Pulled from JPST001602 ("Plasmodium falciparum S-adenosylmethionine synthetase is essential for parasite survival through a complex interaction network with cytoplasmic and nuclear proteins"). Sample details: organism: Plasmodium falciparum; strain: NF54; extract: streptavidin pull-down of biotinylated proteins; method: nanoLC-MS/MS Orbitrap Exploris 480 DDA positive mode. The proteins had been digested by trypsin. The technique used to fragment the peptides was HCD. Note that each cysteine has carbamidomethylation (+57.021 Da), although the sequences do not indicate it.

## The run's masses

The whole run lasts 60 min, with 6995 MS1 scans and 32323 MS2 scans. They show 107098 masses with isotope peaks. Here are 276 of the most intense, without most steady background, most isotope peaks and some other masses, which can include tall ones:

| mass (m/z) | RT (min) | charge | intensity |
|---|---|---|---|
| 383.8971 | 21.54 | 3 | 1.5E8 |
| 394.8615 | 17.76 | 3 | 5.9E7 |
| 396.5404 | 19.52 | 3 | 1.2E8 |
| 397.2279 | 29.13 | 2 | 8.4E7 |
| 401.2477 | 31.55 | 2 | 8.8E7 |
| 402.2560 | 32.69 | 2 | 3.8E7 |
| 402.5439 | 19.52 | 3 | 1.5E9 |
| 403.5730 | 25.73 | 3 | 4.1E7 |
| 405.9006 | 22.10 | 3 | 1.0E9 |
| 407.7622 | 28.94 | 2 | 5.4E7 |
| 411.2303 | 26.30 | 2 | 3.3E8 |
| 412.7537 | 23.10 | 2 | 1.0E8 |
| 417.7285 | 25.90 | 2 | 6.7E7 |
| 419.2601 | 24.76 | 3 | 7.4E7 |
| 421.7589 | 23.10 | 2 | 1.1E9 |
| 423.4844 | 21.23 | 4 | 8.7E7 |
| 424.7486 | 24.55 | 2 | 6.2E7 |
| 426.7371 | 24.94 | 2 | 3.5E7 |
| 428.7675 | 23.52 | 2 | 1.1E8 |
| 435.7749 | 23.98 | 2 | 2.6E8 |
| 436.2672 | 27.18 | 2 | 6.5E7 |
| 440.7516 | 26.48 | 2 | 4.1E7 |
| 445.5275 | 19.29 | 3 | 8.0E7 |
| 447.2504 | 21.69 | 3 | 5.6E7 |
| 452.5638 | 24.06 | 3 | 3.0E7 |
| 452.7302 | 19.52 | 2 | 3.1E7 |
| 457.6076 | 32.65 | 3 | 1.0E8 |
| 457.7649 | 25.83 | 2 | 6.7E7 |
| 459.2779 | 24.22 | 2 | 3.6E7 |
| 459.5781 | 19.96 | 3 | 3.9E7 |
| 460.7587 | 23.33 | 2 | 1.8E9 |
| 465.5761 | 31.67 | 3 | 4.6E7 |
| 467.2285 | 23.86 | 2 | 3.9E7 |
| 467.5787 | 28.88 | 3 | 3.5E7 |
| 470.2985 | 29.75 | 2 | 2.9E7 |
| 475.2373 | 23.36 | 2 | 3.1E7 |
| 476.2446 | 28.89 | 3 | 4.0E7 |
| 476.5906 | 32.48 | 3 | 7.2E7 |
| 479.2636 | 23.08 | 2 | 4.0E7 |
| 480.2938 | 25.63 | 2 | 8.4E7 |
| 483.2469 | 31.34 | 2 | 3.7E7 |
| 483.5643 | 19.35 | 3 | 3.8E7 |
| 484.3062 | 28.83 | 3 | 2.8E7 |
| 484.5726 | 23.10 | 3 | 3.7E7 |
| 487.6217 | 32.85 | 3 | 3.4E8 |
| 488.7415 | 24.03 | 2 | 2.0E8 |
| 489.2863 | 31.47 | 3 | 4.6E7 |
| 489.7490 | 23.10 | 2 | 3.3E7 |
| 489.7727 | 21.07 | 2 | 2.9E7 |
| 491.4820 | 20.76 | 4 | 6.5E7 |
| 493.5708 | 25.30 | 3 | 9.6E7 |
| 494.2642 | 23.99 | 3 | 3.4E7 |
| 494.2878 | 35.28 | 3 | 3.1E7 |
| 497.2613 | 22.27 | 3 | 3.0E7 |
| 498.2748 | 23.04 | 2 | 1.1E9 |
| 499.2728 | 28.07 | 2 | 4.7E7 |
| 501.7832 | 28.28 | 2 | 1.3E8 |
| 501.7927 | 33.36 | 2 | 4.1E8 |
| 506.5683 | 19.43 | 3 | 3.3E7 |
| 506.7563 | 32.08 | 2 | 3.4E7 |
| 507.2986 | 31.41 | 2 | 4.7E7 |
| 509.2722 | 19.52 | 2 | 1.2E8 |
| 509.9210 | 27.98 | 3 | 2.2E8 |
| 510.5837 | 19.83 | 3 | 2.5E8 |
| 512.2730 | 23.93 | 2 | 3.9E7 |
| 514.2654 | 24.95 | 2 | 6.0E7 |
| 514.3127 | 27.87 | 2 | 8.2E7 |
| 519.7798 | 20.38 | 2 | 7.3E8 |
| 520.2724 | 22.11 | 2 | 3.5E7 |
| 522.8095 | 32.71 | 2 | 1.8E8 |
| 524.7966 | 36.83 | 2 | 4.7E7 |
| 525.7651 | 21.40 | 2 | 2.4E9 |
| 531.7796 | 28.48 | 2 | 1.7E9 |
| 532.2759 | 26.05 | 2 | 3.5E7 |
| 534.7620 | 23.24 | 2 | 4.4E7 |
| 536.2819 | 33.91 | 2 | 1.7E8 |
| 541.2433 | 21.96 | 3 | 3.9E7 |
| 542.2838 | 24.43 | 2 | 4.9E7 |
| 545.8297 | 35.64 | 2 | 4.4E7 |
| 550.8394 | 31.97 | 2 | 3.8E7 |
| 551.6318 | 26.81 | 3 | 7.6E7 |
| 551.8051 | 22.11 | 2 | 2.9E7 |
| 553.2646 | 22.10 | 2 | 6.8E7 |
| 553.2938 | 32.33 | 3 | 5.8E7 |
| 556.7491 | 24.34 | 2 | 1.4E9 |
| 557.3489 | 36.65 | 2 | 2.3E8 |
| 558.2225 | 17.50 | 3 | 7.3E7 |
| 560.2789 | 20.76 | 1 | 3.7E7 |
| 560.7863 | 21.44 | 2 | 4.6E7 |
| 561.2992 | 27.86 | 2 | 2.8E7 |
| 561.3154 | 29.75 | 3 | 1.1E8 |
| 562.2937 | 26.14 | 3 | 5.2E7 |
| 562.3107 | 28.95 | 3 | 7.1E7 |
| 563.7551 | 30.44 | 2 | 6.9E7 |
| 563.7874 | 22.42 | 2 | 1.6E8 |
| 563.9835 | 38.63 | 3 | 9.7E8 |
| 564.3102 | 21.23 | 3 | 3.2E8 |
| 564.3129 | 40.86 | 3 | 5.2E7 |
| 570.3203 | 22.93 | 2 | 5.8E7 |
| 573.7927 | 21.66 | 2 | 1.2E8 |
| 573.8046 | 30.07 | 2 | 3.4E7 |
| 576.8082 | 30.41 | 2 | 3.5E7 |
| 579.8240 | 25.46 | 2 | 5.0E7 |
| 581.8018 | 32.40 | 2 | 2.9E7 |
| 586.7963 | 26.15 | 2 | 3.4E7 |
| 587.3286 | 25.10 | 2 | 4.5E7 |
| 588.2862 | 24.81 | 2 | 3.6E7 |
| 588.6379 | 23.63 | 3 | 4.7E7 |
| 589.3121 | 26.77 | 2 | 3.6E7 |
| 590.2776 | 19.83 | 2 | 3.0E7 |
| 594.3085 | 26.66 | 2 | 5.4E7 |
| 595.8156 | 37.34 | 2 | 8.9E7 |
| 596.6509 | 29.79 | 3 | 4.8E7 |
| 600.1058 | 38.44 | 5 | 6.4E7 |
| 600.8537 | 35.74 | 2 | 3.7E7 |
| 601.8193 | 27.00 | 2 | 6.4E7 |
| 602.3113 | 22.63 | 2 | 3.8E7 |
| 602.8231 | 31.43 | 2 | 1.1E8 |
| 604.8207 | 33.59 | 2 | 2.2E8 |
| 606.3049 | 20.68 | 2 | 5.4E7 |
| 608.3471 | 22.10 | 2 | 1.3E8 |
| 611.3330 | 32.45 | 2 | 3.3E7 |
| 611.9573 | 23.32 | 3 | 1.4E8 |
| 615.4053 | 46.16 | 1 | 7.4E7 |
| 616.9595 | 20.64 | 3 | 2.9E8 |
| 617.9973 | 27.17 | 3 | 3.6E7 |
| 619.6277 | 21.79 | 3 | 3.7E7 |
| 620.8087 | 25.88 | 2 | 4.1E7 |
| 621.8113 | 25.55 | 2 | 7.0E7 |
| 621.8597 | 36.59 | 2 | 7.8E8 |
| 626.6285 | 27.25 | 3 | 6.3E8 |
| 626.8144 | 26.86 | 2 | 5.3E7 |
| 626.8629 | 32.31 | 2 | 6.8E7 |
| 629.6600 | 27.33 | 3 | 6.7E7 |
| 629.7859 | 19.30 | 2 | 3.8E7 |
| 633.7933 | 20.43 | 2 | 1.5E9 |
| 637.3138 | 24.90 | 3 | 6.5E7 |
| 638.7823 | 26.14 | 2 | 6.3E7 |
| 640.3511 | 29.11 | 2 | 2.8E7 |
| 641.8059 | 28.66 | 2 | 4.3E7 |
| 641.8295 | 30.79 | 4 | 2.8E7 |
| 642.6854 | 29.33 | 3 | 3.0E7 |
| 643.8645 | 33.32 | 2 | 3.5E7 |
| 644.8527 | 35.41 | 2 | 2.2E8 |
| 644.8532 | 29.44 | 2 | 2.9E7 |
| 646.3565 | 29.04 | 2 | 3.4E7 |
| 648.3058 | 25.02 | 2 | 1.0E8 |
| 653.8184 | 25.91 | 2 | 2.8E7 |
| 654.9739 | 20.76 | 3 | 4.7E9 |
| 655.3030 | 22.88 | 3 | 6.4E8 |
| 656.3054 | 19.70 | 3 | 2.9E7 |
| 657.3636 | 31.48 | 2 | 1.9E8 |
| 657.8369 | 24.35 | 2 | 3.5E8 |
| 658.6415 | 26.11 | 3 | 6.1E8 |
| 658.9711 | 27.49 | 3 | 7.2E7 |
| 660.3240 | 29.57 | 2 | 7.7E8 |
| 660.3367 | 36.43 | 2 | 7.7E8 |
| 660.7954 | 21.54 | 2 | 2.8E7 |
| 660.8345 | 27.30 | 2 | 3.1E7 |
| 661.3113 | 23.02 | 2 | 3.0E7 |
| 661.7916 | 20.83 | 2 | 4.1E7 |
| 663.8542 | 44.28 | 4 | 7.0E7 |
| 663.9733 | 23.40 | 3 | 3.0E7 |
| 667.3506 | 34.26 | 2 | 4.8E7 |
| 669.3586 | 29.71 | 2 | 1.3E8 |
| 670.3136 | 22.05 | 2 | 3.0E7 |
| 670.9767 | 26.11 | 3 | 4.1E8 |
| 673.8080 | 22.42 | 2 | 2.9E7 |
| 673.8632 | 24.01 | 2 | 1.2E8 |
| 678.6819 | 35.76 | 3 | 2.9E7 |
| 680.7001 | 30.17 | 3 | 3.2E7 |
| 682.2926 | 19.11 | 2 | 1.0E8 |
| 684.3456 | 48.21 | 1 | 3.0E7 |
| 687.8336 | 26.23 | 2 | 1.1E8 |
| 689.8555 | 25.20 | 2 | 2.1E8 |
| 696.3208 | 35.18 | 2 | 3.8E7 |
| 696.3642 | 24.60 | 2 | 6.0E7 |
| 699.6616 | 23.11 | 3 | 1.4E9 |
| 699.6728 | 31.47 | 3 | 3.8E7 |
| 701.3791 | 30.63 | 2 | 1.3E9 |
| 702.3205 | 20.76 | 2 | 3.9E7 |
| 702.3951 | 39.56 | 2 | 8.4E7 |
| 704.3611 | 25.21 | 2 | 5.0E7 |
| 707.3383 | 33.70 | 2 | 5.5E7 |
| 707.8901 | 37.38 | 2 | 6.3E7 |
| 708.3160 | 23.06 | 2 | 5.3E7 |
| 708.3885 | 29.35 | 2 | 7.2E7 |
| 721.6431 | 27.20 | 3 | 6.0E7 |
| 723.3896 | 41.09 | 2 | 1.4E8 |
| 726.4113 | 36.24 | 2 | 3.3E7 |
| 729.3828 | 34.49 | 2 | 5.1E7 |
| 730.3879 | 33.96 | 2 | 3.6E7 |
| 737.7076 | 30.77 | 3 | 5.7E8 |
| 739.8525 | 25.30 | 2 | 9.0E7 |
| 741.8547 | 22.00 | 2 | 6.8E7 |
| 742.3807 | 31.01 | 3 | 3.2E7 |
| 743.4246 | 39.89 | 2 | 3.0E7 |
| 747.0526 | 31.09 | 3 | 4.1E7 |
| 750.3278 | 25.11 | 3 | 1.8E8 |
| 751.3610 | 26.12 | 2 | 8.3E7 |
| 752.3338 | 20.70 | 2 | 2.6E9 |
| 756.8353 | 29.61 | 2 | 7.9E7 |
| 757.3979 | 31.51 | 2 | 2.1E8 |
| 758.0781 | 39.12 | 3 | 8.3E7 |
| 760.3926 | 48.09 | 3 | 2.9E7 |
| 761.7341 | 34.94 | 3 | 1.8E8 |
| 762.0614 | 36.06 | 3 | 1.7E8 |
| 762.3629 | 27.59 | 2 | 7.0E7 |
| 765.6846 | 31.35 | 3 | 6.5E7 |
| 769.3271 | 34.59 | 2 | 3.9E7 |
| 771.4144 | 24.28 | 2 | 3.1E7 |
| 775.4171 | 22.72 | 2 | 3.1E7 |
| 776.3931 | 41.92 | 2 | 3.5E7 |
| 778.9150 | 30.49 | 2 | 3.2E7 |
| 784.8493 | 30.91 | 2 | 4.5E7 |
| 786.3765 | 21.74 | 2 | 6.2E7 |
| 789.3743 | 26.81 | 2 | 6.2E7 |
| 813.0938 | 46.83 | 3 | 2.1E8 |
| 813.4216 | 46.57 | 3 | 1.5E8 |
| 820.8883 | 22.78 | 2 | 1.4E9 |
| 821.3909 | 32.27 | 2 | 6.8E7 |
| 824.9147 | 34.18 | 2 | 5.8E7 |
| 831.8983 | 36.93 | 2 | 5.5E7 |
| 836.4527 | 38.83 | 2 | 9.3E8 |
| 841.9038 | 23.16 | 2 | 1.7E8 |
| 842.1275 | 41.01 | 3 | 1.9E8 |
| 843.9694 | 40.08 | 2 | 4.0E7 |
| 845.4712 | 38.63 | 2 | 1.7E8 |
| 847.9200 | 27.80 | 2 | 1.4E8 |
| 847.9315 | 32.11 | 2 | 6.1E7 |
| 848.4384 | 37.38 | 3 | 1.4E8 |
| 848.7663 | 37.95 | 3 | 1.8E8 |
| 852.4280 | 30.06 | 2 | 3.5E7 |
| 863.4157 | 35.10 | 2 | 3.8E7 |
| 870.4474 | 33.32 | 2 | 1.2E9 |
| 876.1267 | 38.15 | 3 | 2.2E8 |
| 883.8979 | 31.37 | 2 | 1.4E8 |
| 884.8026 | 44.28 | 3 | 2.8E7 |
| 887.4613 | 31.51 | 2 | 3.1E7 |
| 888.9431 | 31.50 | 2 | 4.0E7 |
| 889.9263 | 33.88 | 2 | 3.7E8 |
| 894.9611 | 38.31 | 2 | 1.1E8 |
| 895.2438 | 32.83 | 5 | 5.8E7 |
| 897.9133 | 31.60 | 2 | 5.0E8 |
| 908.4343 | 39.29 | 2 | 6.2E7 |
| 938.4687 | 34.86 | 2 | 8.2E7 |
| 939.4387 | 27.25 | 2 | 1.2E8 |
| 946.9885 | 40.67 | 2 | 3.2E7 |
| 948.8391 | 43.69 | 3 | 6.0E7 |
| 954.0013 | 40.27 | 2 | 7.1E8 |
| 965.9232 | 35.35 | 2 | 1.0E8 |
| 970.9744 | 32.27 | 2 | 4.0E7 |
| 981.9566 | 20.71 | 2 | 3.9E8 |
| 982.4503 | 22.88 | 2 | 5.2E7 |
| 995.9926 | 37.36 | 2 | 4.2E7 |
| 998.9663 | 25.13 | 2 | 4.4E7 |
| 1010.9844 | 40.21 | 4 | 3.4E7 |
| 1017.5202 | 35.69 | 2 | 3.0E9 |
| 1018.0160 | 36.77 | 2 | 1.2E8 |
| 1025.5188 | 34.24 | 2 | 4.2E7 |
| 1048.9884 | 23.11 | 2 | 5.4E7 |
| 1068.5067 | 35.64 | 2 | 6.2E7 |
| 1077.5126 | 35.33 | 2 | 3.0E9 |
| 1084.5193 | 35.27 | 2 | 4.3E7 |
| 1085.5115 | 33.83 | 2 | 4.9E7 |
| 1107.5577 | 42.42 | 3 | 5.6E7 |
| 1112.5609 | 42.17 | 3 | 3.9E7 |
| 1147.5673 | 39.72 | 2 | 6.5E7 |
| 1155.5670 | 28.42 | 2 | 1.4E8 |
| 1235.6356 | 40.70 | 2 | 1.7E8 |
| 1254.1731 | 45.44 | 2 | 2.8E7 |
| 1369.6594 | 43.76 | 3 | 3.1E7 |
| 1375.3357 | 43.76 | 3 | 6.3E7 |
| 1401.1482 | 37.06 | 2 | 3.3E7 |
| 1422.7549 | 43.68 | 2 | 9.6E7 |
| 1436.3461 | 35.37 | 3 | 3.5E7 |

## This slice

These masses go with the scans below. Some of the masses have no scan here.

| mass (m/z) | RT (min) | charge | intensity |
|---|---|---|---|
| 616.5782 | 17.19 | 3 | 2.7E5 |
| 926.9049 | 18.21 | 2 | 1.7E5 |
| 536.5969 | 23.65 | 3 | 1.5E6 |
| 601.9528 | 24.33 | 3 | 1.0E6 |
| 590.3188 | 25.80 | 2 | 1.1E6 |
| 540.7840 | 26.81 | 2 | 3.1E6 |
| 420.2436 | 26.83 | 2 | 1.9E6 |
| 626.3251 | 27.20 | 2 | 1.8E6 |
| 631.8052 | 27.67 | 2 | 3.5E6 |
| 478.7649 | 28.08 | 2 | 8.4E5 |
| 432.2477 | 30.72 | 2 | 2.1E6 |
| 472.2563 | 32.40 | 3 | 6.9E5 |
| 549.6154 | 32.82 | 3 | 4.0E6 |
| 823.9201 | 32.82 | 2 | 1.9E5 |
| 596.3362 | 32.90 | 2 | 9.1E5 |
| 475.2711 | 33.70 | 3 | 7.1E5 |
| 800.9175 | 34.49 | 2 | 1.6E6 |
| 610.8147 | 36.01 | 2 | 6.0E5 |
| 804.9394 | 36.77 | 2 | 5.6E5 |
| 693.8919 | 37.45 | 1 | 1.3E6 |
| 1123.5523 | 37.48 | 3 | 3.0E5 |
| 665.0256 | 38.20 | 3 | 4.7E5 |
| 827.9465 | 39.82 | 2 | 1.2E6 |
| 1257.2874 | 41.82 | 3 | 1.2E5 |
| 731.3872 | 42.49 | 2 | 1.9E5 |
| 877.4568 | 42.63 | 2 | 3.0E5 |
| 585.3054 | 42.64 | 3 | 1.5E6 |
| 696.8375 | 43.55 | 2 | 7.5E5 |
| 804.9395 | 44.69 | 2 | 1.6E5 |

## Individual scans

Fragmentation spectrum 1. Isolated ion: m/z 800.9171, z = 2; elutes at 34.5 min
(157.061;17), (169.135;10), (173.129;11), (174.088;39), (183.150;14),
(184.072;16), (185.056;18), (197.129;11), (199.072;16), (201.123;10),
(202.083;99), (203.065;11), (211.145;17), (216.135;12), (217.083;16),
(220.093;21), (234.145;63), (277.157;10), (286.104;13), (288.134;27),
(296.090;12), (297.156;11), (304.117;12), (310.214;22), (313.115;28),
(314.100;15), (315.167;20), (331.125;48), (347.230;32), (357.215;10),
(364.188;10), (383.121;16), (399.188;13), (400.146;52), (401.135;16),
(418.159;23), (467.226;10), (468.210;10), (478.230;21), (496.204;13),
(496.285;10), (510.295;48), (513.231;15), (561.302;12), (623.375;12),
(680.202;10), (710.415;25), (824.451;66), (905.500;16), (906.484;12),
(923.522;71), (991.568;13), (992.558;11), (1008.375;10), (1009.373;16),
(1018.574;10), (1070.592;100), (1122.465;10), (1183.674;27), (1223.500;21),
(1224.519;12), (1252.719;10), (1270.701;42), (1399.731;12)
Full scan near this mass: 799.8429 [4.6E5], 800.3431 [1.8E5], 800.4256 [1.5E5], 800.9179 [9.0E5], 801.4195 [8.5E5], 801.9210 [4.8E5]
Peak identities: 234.15 y2, 347.23 y3, 510.30 y4, 623.38 y5, 710.42 y6, 824.45 y7, 923.52 y8, 1070.59 y9, 1183.67 y10, 1270.70 y11, 1399.73 y12, 202.08 b2, 331.13 b3, 418.16 b4, 216.14 y2-18, 905.50 y8-18, 906.48 y8-17, 184.07 b2-18, 185.06 b2-17, 313.12 b3-18, 314.10 b3-17, 400.15 b4-18, 401.14 b4-17, 513.23 b5-18, 174.09 a2, 173.13 internal SL-28, 199.07 internal SE-18, 201.12 internal SL, 217.08 internal SE, 277.16 internal LY, 286.10 internal SES-18, 297.16 internal NSL-18, 304.12 internal SES, 315.17 internal NSL, 364.19 internal SLY, 478.23 internal NSLY
Assignment: NSESLFVNSLYISK
Assignment confidence: high

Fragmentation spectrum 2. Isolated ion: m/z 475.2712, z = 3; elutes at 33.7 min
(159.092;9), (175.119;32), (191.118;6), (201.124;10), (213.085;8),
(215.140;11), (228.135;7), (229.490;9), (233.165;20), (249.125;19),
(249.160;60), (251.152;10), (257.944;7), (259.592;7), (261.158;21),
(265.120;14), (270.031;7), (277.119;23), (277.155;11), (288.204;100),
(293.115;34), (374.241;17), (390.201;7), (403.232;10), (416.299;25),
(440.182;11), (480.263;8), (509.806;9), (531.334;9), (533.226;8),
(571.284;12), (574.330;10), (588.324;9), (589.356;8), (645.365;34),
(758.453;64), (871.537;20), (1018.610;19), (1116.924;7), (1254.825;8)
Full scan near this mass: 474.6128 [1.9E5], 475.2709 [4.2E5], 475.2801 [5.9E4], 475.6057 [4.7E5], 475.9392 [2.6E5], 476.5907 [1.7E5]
Peak identities: 416.30 y3, 645.37 y5, 758.45 y6, 871.54 y7, 1018.61 y8, 509.81 y8^2+, 574.33 y9^2+, 277.16 b2, 249.16 a2, 390.20 internal EFI, 440.18 internal YEF
Assignment: LYEFILNDIRK
Assignment confidence: high

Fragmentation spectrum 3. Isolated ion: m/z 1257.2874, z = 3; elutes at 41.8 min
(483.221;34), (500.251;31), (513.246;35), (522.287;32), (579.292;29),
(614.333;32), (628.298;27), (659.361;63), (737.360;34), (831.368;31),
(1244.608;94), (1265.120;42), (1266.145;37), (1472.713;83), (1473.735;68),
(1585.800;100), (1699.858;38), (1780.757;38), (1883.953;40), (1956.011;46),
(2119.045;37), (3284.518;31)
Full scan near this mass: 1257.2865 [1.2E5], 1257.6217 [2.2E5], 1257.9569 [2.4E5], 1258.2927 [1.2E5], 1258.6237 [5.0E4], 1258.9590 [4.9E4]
Peak identities: 522.29 y4, 659.36 y5, 1244.61 y10, 1472.71 y12, 1585.80 y13, 1883.95 y16, 1265.12 y22^2+, 500.25 b5, 483.22 b5-17, 513.25 internal IHDF
Assignment: ISANNLEGLNTNPENAYANAIIDIDENNIHDFIK
Assignment confidence: low

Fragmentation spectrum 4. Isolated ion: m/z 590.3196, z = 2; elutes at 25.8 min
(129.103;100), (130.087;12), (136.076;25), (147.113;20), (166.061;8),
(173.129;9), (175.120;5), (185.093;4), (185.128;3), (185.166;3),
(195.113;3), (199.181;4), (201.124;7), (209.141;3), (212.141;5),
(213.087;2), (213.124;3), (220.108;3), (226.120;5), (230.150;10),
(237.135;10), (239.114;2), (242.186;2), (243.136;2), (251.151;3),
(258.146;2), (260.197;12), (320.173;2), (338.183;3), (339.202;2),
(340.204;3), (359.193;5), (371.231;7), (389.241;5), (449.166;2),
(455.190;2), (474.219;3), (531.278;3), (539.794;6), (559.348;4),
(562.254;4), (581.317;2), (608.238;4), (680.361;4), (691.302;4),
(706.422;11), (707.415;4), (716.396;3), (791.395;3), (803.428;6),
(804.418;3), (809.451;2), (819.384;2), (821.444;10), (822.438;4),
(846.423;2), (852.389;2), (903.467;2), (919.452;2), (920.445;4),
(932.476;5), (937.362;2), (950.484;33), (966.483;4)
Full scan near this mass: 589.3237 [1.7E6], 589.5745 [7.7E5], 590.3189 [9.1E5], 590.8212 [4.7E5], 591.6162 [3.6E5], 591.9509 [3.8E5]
Peak identities: 147.11 y1, 260.20 y2, 389.24 y3, 559.35 y5, 706.42 y6, 821.44 y7, 950.48 y8, 539.79 y9^2+, 230.15 b2, 359.19 b3, 474.22 b4, 791.40 b7, 920.45 b8, 129.10 y1-18, 130.09 y1-17, 242.19 y2-18, 371.23 y3-18, 803.43 y7-18, 804.42 y7-17, 932.48 y8-18, 531.28 y9-17^2+, 212.14 b2-18, 213.12 b2-17, 581.32 prec-18^2+, 449.17 internal EDFG
Assignment: TKEDFGIELK
Assignment confidence: high

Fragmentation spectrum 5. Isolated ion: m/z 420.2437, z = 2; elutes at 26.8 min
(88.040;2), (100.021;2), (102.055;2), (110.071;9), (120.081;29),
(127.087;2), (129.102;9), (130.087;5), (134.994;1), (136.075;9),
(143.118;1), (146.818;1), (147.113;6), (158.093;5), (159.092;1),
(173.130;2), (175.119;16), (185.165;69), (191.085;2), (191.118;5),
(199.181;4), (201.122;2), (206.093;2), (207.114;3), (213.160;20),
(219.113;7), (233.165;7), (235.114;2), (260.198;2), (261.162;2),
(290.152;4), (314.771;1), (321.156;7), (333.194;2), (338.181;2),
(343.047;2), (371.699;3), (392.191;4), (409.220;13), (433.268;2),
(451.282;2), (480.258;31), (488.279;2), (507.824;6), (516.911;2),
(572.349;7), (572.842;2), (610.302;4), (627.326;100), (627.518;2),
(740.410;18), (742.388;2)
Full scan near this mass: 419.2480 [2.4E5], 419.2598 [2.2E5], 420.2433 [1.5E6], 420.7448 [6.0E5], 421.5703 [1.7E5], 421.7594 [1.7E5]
Peak identities: 175.12 y1, 338.18 y2, 409.22 y3, 480.26 y4, 627.33 y5, 740.41 y6, 213.16 b2, 158.09 y1-17, 321.16 y2-17, 392.19 y3-17, 610.30 y5-17, 185.17 a2, 191.12 internal FA-28, 219.11 internal FA, 233.17 internal LF-28, 261.16 internal LF, 290.15 internal FAA, 120.08 Imm-F, 136.08 Imm-Y
Assignment: VLFAAYR
Assignment confidence: high

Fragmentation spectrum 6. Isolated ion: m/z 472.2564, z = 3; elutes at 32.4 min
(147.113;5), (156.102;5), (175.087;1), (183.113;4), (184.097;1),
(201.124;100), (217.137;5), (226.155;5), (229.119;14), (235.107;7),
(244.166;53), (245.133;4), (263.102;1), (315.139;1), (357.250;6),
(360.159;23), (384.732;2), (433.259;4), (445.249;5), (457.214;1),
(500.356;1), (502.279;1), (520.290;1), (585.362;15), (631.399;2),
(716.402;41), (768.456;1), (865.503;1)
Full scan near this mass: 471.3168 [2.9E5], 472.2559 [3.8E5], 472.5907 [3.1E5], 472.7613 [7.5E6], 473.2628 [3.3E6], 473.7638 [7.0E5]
Peak identities: 500.36 y4, 631.40 y5, 768.46 y6, 384.73 y6^2+, 865.50 y7, 433.26 y7^2+, 520.29 y9^2+, 263.10 b2, 235.11 a2
Assignment: DFISSPHMIVIR
Assignment confidence: fairly high
Looks chimeric with: DIMLDIPK/2 at m/z 472.76, with 147.11 y1, 229.12 b2, 244.17 y2, 357.25 y3, 360.16 b3, 585.36 y5, 716.40 y6

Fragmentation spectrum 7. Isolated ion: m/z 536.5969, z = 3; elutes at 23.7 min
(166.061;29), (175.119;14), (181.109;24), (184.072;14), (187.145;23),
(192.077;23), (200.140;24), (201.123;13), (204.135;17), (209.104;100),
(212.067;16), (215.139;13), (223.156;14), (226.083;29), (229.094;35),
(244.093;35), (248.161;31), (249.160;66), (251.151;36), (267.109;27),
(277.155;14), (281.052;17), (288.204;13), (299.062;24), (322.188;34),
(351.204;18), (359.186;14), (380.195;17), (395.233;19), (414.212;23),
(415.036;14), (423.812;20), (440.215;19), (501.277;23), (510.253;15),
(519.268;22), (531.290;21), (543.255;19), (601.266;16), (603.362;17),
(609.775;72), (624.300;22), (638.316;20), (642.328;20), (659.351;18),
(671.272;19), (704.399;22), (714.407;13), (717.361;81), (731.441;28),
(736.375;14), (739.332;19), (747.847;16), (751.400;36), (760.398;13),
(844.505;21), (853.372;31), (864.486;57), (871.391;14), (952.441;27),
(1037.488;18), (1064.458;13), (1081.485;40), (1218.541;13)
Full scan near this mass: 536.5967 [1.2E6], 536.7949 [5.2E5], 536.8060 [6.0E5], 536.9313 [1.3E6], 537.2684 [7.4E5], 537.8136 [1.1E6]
Peak identities: 248.16 y2, 395.23 y3, 510.25 y4, 624.30 y5, 739.33 y6, 853.37 y7, 952.44 y8, 1081.49 y9, 1218.54 y10, 609.78 y10^2+, 747.85 y12^2+, 277.16 b2, 1064.46 y9-17, 601.27 y10-17^2+, 249.16 a2, 380.20 internal IHE, 414.21 internal YIH, 543.26 internal YIHE
Assignment: IYIHEVNDNDFTK
Assignment confidence: high
Looks chimeric with: NNVHIASLTQNEIR/3 at m/z 536.96, with 175.12 y1, 229.09 b2, 288.20 y2, 531.29 y4, 659.35 y5, 736.38 b7, 760.40 y6

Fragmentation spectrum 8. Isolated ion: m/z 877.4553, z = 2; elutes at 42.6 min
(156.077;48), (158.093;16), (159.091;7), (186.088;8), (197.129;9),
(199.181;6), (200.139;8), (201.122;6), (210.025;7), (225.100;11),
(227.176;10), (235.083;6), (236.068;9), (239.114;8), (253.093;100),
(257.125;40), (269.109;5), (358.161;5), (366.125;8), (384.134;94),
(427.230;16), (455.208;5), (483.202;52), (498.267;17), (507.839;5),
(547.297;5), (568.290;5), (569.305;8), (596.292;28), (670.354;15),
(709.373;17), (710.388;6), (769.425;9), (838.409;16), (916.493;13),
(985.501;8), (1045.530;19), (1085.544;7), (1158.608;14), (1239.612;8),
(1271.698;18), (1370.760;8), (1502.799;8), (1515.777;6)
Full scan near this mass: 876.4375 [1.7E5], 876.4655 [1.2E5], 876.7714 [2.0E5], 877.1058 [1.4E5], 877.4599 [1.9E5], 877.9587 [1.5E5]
Peak identities: 156.08 y1, 257.13 y2, 427.23 y4, 498.27 y5, 569.31 y6, 670.35 y7, 769.43 y8, 916.49 y9, 1045.53 y10, 1158.61 y11, 1271.70 y12, 1370.76 y13, 253.09 b2, 384.13 b3, 483.20 b4, 596.29 b5, 709.37 b6, 838.41 b7, 239.11 y2-18, 235.08 b2-18, 366.13 b3-18, 225.10 a2, 455.21 a4, 568.29 a5, 199.18 internal LL-28, 201.12 internal VT, 227.18 internal LL, 269.11 internal HM
Assignment: DHMVLLEFVTAAGITH
Assignment confidence: high

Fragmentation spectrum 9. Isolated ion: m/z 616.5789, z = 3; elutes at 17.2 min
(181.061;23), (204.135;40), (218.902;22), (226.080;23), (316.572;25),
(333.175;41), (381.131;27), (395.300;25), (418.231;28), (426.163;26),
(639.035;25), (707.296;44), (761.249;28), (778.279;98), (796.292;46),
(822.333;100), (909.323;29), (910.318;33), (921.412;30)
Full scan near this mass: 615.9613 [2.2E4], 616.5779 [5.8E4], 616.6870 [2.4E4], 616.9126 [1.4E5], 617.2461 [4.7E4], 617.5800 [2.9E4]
Peak identities: 204.14 y2, 333.18 y3, 707.30 y6, 822.33 y7, 921.41 y8, 796.29 b7, 226.08 b2-18, 778.28 b7-18, 909.32 b8-18, 910.32 b8-18 isotope
Assignment: ENGEHNDMVDENMEGK
Assignment confidence: fairly high

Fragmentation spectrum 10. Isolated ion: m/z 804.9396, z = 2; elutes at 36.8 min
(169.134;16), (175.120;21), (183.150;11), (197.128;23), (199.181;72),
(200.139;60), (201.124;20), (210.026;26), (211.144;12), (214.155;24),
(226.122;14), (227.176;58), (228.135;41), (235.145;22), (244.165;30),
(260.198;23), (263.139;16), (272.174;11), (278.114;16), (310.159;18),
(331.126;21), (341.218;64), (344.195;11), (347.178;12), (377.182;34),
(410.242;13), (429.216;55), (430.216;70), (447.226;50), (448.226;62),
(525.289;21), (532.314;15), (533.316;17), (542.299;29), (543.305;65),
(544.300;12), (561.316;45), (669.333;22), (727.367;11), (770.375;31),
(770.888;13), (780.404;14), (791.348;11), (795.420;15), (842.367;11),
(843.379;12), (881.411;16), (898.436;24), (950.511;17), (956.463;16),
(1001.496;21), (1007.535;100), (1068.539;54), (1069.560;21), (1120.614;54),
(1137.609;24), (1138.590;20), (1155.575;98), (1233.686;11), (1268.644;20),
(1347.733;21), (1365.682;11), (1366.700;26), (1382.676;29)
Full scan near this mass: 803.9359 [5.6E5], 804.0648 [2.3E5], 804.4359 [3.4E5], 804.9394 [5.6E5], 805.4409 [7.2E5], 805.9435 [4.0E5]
Peak identities: 260.20 y2, 669.33 y5, 770.38 y6, 898.44 y7, 1068.54 y9, 1155.58 y10, 1268.64 y11, 1382.68 y12, 227.18 b2, 341.22 b3, 881.41 y7-17, 1365.68 y12-17, 199.18 a2
Assignment: ILNLSGIQTYDMIK
Assignment confidence: high

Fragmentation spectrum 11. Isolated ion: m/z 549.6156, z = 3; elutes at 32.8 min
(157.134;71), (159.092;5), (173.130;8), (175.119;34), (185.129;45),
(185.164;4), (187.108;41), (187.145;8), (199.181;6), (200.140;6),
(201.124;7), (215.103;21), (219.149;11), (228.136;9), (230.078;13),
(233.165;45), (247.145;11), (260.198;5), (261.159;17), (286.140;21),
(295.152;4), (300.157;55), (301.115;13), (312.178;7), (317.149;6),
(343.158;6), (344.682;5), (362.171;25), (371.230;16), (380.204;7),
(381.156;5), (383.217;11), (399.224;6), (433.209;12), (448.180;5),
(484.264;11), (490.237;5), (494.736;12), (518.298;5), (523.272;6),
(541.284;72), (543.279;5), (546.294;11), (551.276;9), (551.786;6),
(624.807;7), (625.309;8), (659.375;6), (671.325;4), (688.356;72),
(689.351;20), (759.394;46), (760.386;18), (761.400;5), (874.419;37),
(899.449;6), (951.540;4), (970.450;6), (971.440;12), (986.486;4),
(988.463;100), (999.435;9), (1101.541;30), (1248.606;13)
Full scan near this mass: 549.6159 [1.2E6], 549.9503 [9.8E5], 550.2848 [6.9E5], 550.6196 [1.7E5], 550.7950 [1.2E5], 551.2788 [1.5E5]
Peak identities: 175.12 y1, 312.18 y2, 383.22 y3, 484.26 y4, 541.28 y5, 688.36 y6, 344.68 y6^2+, 759.39 y7, 380.20 y7^2+, 874.42 y8, 988.46 y9, 494.74 y9^2+, 1101.54 y10, 551.28 y10^2+, 1248.61 y11, 624.81 y11^2+, 185.13 b2, 300.16 b3, 399.22 b4, 546.29 b5, 659.38 b6, 295.15 y2-17, 523.27 y5-18, 671.33 y6-17, 970.45 y9-18, 971.44 y9-17, 157.13 a2, 371.23 a4, 518.30 a5, 187.11 internal DV-28, 200.14 internal IN-28, 215.10 internal DV, 219.15 internal VF-28, 228.14 internal IN, 230.08 internal ND, 233.17 internal FI-28, 247.15 internal VF, 261.16 internal FI, 286.14 internal ADV, 301.12 internal NDA, 362.17 internal DVF, 433.21 internal ADVF, 625.31 y11^2+ isotope
Assignment: LADVFINDAFGTAHR
Assignment confidence: high

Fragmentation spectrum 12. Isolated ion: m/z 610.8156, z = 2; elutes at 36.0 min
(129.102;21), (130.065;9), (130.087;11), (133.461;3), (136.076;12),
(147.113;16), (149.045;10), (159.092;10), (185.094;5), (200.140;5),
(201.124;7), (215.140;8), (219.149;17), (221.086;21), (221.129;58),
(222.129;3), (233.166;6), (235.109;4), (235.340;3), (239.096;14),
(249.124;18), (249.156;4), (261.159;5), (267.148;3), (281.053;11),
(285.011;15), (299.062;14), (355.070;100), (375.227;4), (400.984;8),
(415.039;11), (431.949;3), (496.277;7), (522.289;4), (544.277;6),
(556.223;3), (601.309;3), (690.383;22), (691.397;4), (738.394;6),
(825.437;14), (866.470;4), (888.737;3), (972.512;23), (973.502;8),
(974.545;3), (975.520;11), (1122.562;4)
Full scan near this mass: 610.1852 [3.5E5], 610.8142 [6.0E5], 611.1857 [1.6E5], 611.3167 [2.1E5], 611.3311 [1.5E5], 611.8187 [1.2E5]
Peak identities: 147.11 y1, 496.28 y4, 825.44 y7, 972.51 y8, 249.12 b2, 129.10 y1-18, 130.09 y1-17, 221.13 a2
Assignment: TFFSEITTFK
Assignment confidence: high

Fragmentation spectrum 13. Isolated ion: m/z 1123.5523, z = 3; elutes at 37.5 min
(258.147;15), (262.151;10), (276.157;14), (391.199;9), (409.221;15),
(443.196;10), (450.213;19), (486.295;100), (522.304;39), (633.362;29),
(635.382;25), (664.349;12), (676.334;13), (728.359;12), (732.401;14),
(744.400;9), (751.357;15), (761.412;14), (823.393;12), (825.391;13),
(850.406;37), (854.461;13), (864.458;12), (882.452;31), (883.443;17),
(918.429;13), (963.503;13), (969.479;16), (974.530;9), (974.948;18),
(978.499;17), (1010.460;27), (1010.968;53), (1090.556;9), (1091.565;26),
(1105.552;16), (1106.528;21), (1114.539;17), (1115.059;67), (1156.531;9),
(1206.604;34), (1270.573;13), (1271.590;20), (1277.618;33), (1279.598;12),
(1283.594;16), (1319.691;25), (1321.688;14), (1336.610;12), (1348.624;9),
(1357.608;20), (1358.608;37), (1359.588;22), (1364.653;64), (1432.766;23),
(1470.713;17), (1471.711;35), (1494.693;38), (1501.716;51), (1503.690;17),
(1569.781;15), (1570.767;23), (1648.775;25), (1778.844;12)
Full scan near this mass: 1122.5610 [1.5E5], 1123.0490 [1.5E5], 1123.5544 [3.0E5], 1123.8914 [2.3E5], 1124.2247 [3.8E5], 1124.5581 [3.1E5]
Peak identities: 276.16 y2, 486.30 y4, 633.36 y5, 761.41 y6, 974.53 y8, 1336.61 y11, 1494.69 y13, 409.22 b4, 522.30 b5, 635.38 b6, 864.46 b8, 978.50 b9, 1091.57 b10, 1206.60 b11, 1319.69 b12, 1432.77 b13, 258.15 y2-18, 744.40 y6-17, 1358.61 y24-18^2+, 1471.71 y26-18^2+, 732.40 b7-17
Assignment: HSIAIINDNIDLINDNVGTSCDNVQFPIEK
Assignment confidence: high
Looks chimeric with: DLYGNIVLSGGTTMYEGIGER/2 at m/z 1123.05, with 676.33 b6, 823.39 y7, 1156.53 y10, 1270.57 y12, 1357.61 y13

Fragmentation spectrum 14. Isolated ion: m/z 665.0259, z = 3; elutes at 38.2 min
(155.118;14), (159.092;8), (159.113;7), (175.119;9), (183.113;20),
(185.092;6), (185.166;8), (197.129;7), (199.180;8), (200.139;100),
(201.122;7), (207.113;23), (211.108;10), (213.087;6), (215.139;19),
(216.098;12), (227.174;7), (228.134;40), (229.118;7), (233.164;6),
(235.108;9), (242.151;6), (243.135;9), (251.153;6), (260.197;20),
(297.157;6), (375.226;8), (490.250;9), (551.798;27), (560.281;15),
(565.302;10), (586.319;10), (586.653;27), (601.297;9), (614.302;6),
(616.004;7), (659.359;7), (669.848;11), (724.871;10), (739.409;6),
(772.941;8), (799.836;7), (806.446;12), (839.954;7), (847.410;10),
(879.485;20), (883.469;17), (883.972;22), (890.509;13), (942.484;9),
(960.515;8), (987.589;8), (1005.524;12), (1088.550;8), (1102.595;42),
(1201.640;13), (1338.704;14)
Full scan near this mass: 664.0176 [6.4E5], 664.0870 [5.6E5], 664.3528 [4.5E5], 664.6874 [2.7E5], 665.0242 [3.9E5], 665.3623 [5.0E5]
Peak identities: 260.20 y2, 375.23 y3, 490.25 y4, 847.41 y7, 1088.55 y9, 1201.64 y10, 1338.70 y11, 669.85 y11^2+, 839.95 y14^2+, 883.47 y15^2+, 228.13 b2, 942.48 y8-18, 724.87 y12-18^2+, 211.11 b2-17, 297.16 b3-18, 200.14 a2, 659.36 prec-17^3+, 183.11 internal LS-18, 201.12 internal LS, 215.14 internal LE-28, 229.12 internal DL, 242.15 internal LQ, 243.14 internal LE, 251.15 internal HL, 883.97 y15^2+ isotope
Assignment: NLSVLQHLQLEDLDDLK
Assignment confidence: high

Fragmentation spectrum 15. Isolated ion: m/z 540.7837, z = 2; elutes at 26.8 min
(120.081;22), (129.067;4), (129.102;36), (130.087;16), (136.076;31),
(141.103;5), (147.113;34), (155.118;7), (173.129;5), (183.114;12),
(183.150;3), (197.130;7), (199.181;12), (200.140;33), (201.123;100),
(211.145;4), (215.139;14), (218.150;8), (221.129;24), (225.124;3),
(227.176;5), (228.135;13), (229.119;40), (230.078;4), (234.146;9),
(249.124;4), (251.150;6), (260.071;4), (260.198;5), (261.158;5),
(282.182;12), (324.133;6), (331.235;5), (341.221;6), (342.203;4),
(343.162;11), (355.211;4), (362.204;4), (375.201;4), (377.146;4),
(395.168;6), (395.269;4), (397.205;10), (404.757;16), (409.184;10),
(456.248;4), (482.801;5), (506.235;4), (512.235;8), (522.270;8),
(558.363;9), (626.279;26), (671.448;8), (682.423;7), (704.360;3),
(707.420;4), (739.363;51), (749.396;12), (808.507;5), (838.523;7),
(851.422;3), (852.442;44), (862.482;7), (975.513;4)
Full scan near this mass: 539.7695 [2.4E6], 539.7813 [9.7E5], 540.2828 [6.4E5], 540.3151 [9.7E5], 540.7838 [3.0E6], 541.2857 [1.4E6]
Peak identities: 147.11 y1, 234.15 y2, 397.21 y3, 512.24 y4, 626.28 y5, 739.36 y6, 852.44 y7, 229.12 b2, 342.20 b3, 129.10 y1-18, 130.09 y1-17, 201.12 a2, 199.18 internal LI-28, 200.14 internal LN-28, 227.18 internal LI, 228.14 internal LN, 230.08 internal ND, 341.22 internal ILN, 343.16 internal LND, 456.25 internal ILND, 136.08 Imm-Y
Assignment: DLILNDYSK
Assignment confidence: high
Looks chimeric with: DGVHIINLAK/2 at m/z 540.32, with 218.15 y2, 331.24 y3, 409.18 b4, 522.27 b5, 558.36 y5, 671.45 y6, 749.40 b7, 808.51 y7, 862.48 b8

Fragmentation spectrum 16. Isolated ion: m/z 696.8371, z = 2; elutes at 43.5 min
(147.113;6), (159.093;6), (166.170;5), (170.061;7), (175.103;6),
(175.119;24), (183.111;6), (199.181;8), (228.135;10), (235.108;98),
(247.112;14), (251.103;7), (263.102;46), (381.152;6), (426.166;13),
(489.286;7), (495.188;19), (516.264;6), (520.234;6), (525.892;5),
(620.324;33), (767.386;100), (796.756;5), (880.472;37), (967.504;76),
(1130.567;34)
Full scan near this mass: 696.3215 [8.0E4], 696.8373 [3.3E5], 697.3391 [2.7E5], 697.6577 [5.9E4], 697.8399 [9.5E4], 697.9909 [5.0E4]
Peak identities: 175.12 y1, 620.32 y5, 767.39 y6, 880.47 y7, 967.50 y8, 1130.57 y9, 263.10 b2, 426.17 b3, 495.19 b4-18, 235.11 a2, 251.10 internal YS
Assignment: DFYSIFMNSIR
Assignment confidence: high

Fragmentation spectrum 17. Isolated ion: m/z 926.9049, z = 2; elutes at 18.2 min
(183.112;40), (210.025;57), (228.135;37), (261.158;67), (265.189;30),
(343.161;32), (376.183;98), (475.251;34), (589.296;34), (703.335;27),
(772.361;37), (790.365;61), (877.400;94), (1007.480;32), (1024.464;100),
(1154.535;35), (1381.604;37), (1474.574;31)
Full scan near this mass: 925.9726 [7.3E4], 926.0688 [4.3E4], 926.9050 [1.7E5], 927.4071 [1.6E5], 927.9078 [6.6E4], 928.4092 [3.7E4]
Peak identities: 261.16 y2, 376.18 y3, 475.25 y4, 589.30 y5, 703.34 y6, 790.37 y7, 877.40 y8, 1024.46 y9, 1381.60 y12, 228.14 b2, 343.16 b3, 772.36 y7-18
Assignment: LNDENNEFSSNNVDNK
Assignment confidence: high

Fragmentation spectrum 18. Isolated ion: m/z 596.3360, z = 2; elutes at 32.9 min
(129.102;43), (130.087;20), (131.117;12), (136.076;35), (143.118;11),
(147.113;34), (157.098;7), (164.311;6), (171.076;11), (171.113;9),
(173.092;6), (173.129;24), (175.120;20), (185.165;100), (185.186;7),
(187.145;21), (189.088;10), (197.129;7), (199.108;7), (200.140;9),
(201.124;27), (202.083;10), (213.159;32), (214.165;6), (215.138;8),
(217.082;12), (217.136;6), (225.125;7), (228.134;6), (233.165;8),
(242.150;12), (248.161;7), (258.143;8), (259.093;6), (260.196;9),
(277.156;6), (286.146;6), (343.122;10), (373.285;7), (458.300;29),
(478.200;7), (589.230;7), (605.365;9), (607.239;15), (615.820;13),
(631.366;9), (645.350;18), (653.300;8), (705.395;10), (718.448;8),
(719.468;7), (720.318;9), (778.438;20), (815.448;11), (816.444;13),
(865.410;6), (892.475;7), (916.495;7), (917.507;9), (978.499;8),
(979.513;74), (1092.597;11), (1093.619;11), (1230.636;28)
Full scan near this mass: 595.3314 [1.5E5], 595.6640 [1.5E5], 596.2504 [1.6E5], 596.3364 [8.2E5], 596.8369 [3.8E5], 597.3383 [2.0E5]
Peak identities: 147.11 y1, 260.20 y2, 373.29 y3, 631.37 y5, 778.44 y6, 892.48 y7, 979.51 y8, 1092.60 y9, 213.16 b2, 129.10 y1-18, 130.09 y1-17, 185.17 a2
Assignment: VLSNFEEIIK
Assignment confidence: high

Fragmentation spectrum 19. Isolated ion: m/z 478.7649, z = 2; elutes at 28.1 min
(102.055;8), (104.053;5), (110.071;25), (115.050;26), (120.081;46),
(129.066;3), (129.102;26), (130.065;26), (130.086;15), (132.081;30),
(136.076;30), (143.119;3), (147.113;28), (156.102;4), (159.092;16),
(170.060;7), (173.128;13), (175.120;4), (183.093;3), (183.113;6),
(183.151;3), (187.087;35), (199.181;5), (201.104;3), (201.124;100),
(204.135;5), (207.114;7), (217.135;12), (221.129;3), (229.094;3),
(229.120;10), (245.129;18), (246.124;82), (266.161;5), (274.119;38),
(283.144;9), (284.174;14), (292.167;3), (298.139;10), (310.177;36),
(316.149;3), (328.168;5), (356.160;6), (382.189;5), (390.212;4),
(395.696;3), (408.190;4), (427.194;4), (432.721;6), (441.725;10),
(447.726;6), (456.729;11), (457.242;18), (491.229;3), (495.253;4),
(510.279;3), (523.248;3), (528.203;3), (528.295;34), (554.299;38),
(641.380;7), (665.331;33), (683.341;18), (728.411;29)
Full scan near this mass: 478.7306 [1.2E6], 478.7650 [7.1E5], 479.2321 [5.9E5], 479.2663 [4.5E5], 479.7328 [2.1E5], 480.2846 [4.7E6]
Peak identities: 147.11 y1, 284.17 y2, 528.30 y4, 641.38 y5, 728.41 y6, 229.12 b2, 316.15 b3, 129.10 y1-18, 130.09 y1-17, 266.16 y2-18, 298.14 b3-18, 201.12 a2, 382.19 internal PFH, 110.07 Imm-H, 120.08 Imm-F
Assignment: DISLPFHK
Assignment confidence: fairly high

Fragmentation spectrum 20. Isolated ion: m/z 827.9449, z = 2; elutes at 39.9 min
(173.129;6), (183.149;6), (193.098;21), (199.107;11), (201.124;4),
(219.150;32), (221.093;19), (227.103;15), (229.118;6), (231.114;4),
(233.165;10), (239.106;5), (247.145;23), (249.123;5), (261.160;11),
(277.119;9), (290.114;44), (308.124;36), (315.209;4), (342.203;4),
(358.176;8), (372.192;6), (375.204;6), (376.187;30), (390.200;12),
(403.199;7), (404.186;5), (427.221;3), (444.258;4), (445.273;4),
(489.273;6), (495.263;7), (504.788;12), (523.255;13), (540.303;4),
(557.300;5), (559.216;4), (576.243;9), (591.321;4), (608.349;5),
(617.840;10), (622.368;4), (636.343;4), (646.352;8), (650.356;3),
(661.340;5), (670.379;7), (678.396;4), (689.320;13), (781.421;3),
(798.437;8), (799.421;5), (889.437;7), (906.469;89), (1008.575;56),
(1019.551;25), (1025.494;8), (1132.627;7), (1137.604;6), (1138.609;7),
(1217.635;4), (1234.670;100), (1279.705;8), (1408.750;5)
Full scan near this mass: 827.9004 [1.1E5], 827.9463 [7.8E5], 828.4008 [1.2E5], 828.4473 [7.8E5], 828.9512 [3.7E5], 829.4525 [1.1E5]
Peak identities: 445.27 y4, 646.35 y6, 906.47 y8, 1019.55 y9, 1132.63 y10, 1279.71 y11, 1408.75 y12, 247.15 b2, 376.19 b3, 523.26 b4, 636.34 b5, 201.12 y2-17, 889.44 y8-17, 358.18 b3-18, 219.15 a2, 495.26 a4, 608.35 a5, 372.19 internal EFL-18, 390.20 internal EFL, 489.27 internal VEFL, 576.24 internal PYSNN
Assignment: FVEFLLPYSNNIAK
Assignment confidence: high

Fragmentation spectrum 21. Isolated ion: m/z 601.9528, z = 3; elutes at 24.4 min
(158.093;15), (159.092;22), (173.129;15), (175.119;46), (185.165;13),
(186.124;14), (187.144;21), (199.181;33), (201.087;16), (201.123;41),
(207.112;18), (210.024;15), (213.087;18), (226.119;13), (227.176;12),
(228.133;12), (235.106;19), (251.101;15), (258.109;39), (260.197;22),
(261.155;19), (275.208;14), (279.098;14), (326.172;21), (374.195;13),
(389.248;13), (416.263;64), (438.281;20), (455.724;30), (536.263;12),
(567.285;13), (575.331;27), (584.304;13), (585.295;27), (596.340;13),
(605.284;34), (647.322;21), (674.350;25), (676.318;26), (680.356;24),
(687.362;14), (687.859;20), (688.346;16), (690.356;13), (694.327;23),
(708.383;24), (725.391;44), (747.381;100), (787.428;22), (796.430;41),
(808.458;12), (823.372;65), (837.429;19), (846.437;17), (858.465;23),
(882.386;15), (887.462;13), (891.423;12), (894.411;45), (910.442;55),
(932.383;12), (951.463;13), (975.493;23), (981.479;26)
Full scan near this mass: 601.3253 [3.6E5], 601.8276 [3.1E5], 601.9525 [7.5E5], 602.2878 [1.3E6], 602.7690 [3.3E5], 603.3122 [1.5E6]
Peak identities: 275.21 y2, 389.25 y3, 575.33 y4, 690.36 y5, 747.38 y6, 374.20 y6^2+, 910.44 y7, 455.72 y7^2+, 981.48 y8, 536.26 b4, 694.33 b6, 823.37 b7, 894.41 b8, 438.28 b4-98, 605.28 b5-18, 676.32 b6-18, 725.39 b7-98, 796.43 b8-98, 201.09 internal AE, 207.11 internal AY-28, 235.11 internal AY, 159.09 Imm-W
Assignment: RLS(ph)VSAEAYGDWNKK
Assignment confidence: fairly high

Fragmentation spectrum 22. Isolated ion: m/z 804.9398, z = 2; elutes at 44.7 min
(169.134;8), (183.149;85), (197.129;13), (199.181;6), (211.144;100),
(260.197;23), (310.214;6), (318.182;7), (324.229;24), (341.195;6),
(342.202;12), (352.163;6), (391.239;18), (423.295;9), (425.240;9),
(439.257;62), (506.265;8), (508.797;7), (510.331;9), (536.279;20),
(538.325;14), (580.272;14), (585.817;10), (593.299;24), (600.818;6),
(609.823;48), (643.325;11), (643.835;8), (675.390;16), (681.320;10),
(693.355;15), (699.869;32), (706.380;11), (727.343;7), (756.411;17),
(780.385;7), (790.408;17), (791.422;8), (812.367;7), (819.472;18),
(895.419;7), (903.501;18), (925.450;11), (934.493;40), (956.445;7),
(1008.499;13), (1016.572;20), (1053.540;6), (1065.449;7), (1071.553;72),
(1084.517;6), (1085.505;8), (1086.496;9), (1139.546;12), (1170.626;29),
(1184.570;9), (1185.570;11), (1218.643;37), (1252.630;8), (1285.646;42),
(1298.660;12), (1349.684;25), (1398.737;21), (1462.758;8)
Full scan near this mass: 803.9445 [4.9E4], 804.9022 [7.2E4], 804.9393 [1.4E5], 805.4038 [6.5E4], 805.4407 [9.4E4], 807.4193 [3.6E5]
Peak identities: 260.20 y2, 391.24 y3, 506.27 y4, 1218.64 b11, 1349.68 b12, 1462.76 b13, 199.18 a2
Assignment: ILNLSGIQTYDMIK
Assignment confidence: low

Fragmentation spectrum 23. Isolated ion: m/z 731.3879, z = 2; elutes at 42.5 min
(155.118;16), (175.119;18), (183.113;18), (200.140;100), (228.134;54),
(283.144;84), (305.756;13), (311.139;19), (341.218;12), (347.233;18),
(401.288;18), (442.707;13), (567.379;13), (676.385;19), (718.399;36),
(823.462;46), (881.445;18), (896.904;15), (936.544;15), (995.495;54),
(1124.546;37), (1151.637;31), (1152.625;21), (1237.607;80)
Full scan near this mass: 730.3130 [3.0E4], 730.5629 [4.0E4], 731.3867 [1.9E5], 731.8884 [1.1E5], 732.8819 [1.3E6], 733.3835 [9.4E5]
Peak identities: 347.23 y3, 676.39 y6, 823.46 y7, 936.54 y8, 1151.64 y10, 311.14 b2, 283.14 a2
Assignment: YFTNIFDTLSLK
Assignment confidence: fairly high

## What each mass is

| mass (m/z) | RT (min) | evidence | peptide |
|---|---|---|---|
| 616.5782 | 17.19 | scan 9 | ENGEHNDMVDENMEGK |
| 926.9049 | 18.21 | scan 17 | LNDENNEFSSNNVDNK |
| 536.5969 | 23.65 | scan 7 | IYIHEVNDNDFTK |
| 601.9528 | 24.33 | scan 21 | RLS(ph)VSAEAYGDWNKK |
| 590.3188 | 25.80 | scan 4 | TKEDFGIELK |
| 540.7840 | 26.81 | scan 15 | DLILNDYSK |
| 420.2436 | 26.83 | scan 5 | VLFAAYR |
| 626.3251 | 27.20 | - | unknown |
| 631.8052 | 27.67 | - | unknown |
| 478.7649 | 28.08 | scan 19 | DISLPFHK |
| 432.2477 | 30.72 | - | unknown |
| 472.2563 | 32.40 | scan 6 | DFISSPHMIVIR |
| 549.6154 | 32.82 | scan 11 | LADVFINDAFGTAHR |
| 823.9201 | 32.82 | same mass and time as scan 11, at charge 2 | LADVFINDAFGTAHR |
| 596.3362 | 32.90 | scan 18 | VLSNFEEIIK |
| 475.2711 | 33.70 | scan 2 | LYEFILNDIRK |
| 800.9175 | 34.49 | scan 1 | NSESLFVNSLYISK |
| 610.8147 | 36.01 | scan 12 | TFFSEITTFK |
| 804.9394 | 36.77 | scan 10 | ILNLSGIQTYDMIK |
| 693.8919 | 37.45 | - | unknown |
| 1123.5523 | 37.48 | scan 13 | HSIAIINDNIDLINDNVGTSCDNVQFPIEK |
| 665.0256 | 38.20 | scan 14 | NLSVLQHLQLEDLDDLK |
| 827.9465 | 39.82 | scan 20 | FVEFLLPYSNNIAK |
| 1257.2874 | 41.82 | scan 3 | ISANNLEGLNTNPENAYANAIIDIDENNIHDFIK (uncertain) |
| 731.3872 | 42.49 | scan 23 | YFTNIFDTLSLK |
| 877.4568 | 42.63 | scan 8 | DHMVLLEFVTAAGITH |
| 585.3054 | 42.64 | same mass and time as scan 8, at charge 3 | DHMVLLEFVTAAGITH |
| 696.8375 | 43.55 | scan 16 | DFYSIFMNSIR |
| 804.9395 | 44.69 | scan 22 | ILNLSGIQTYDMIK (uncertain) |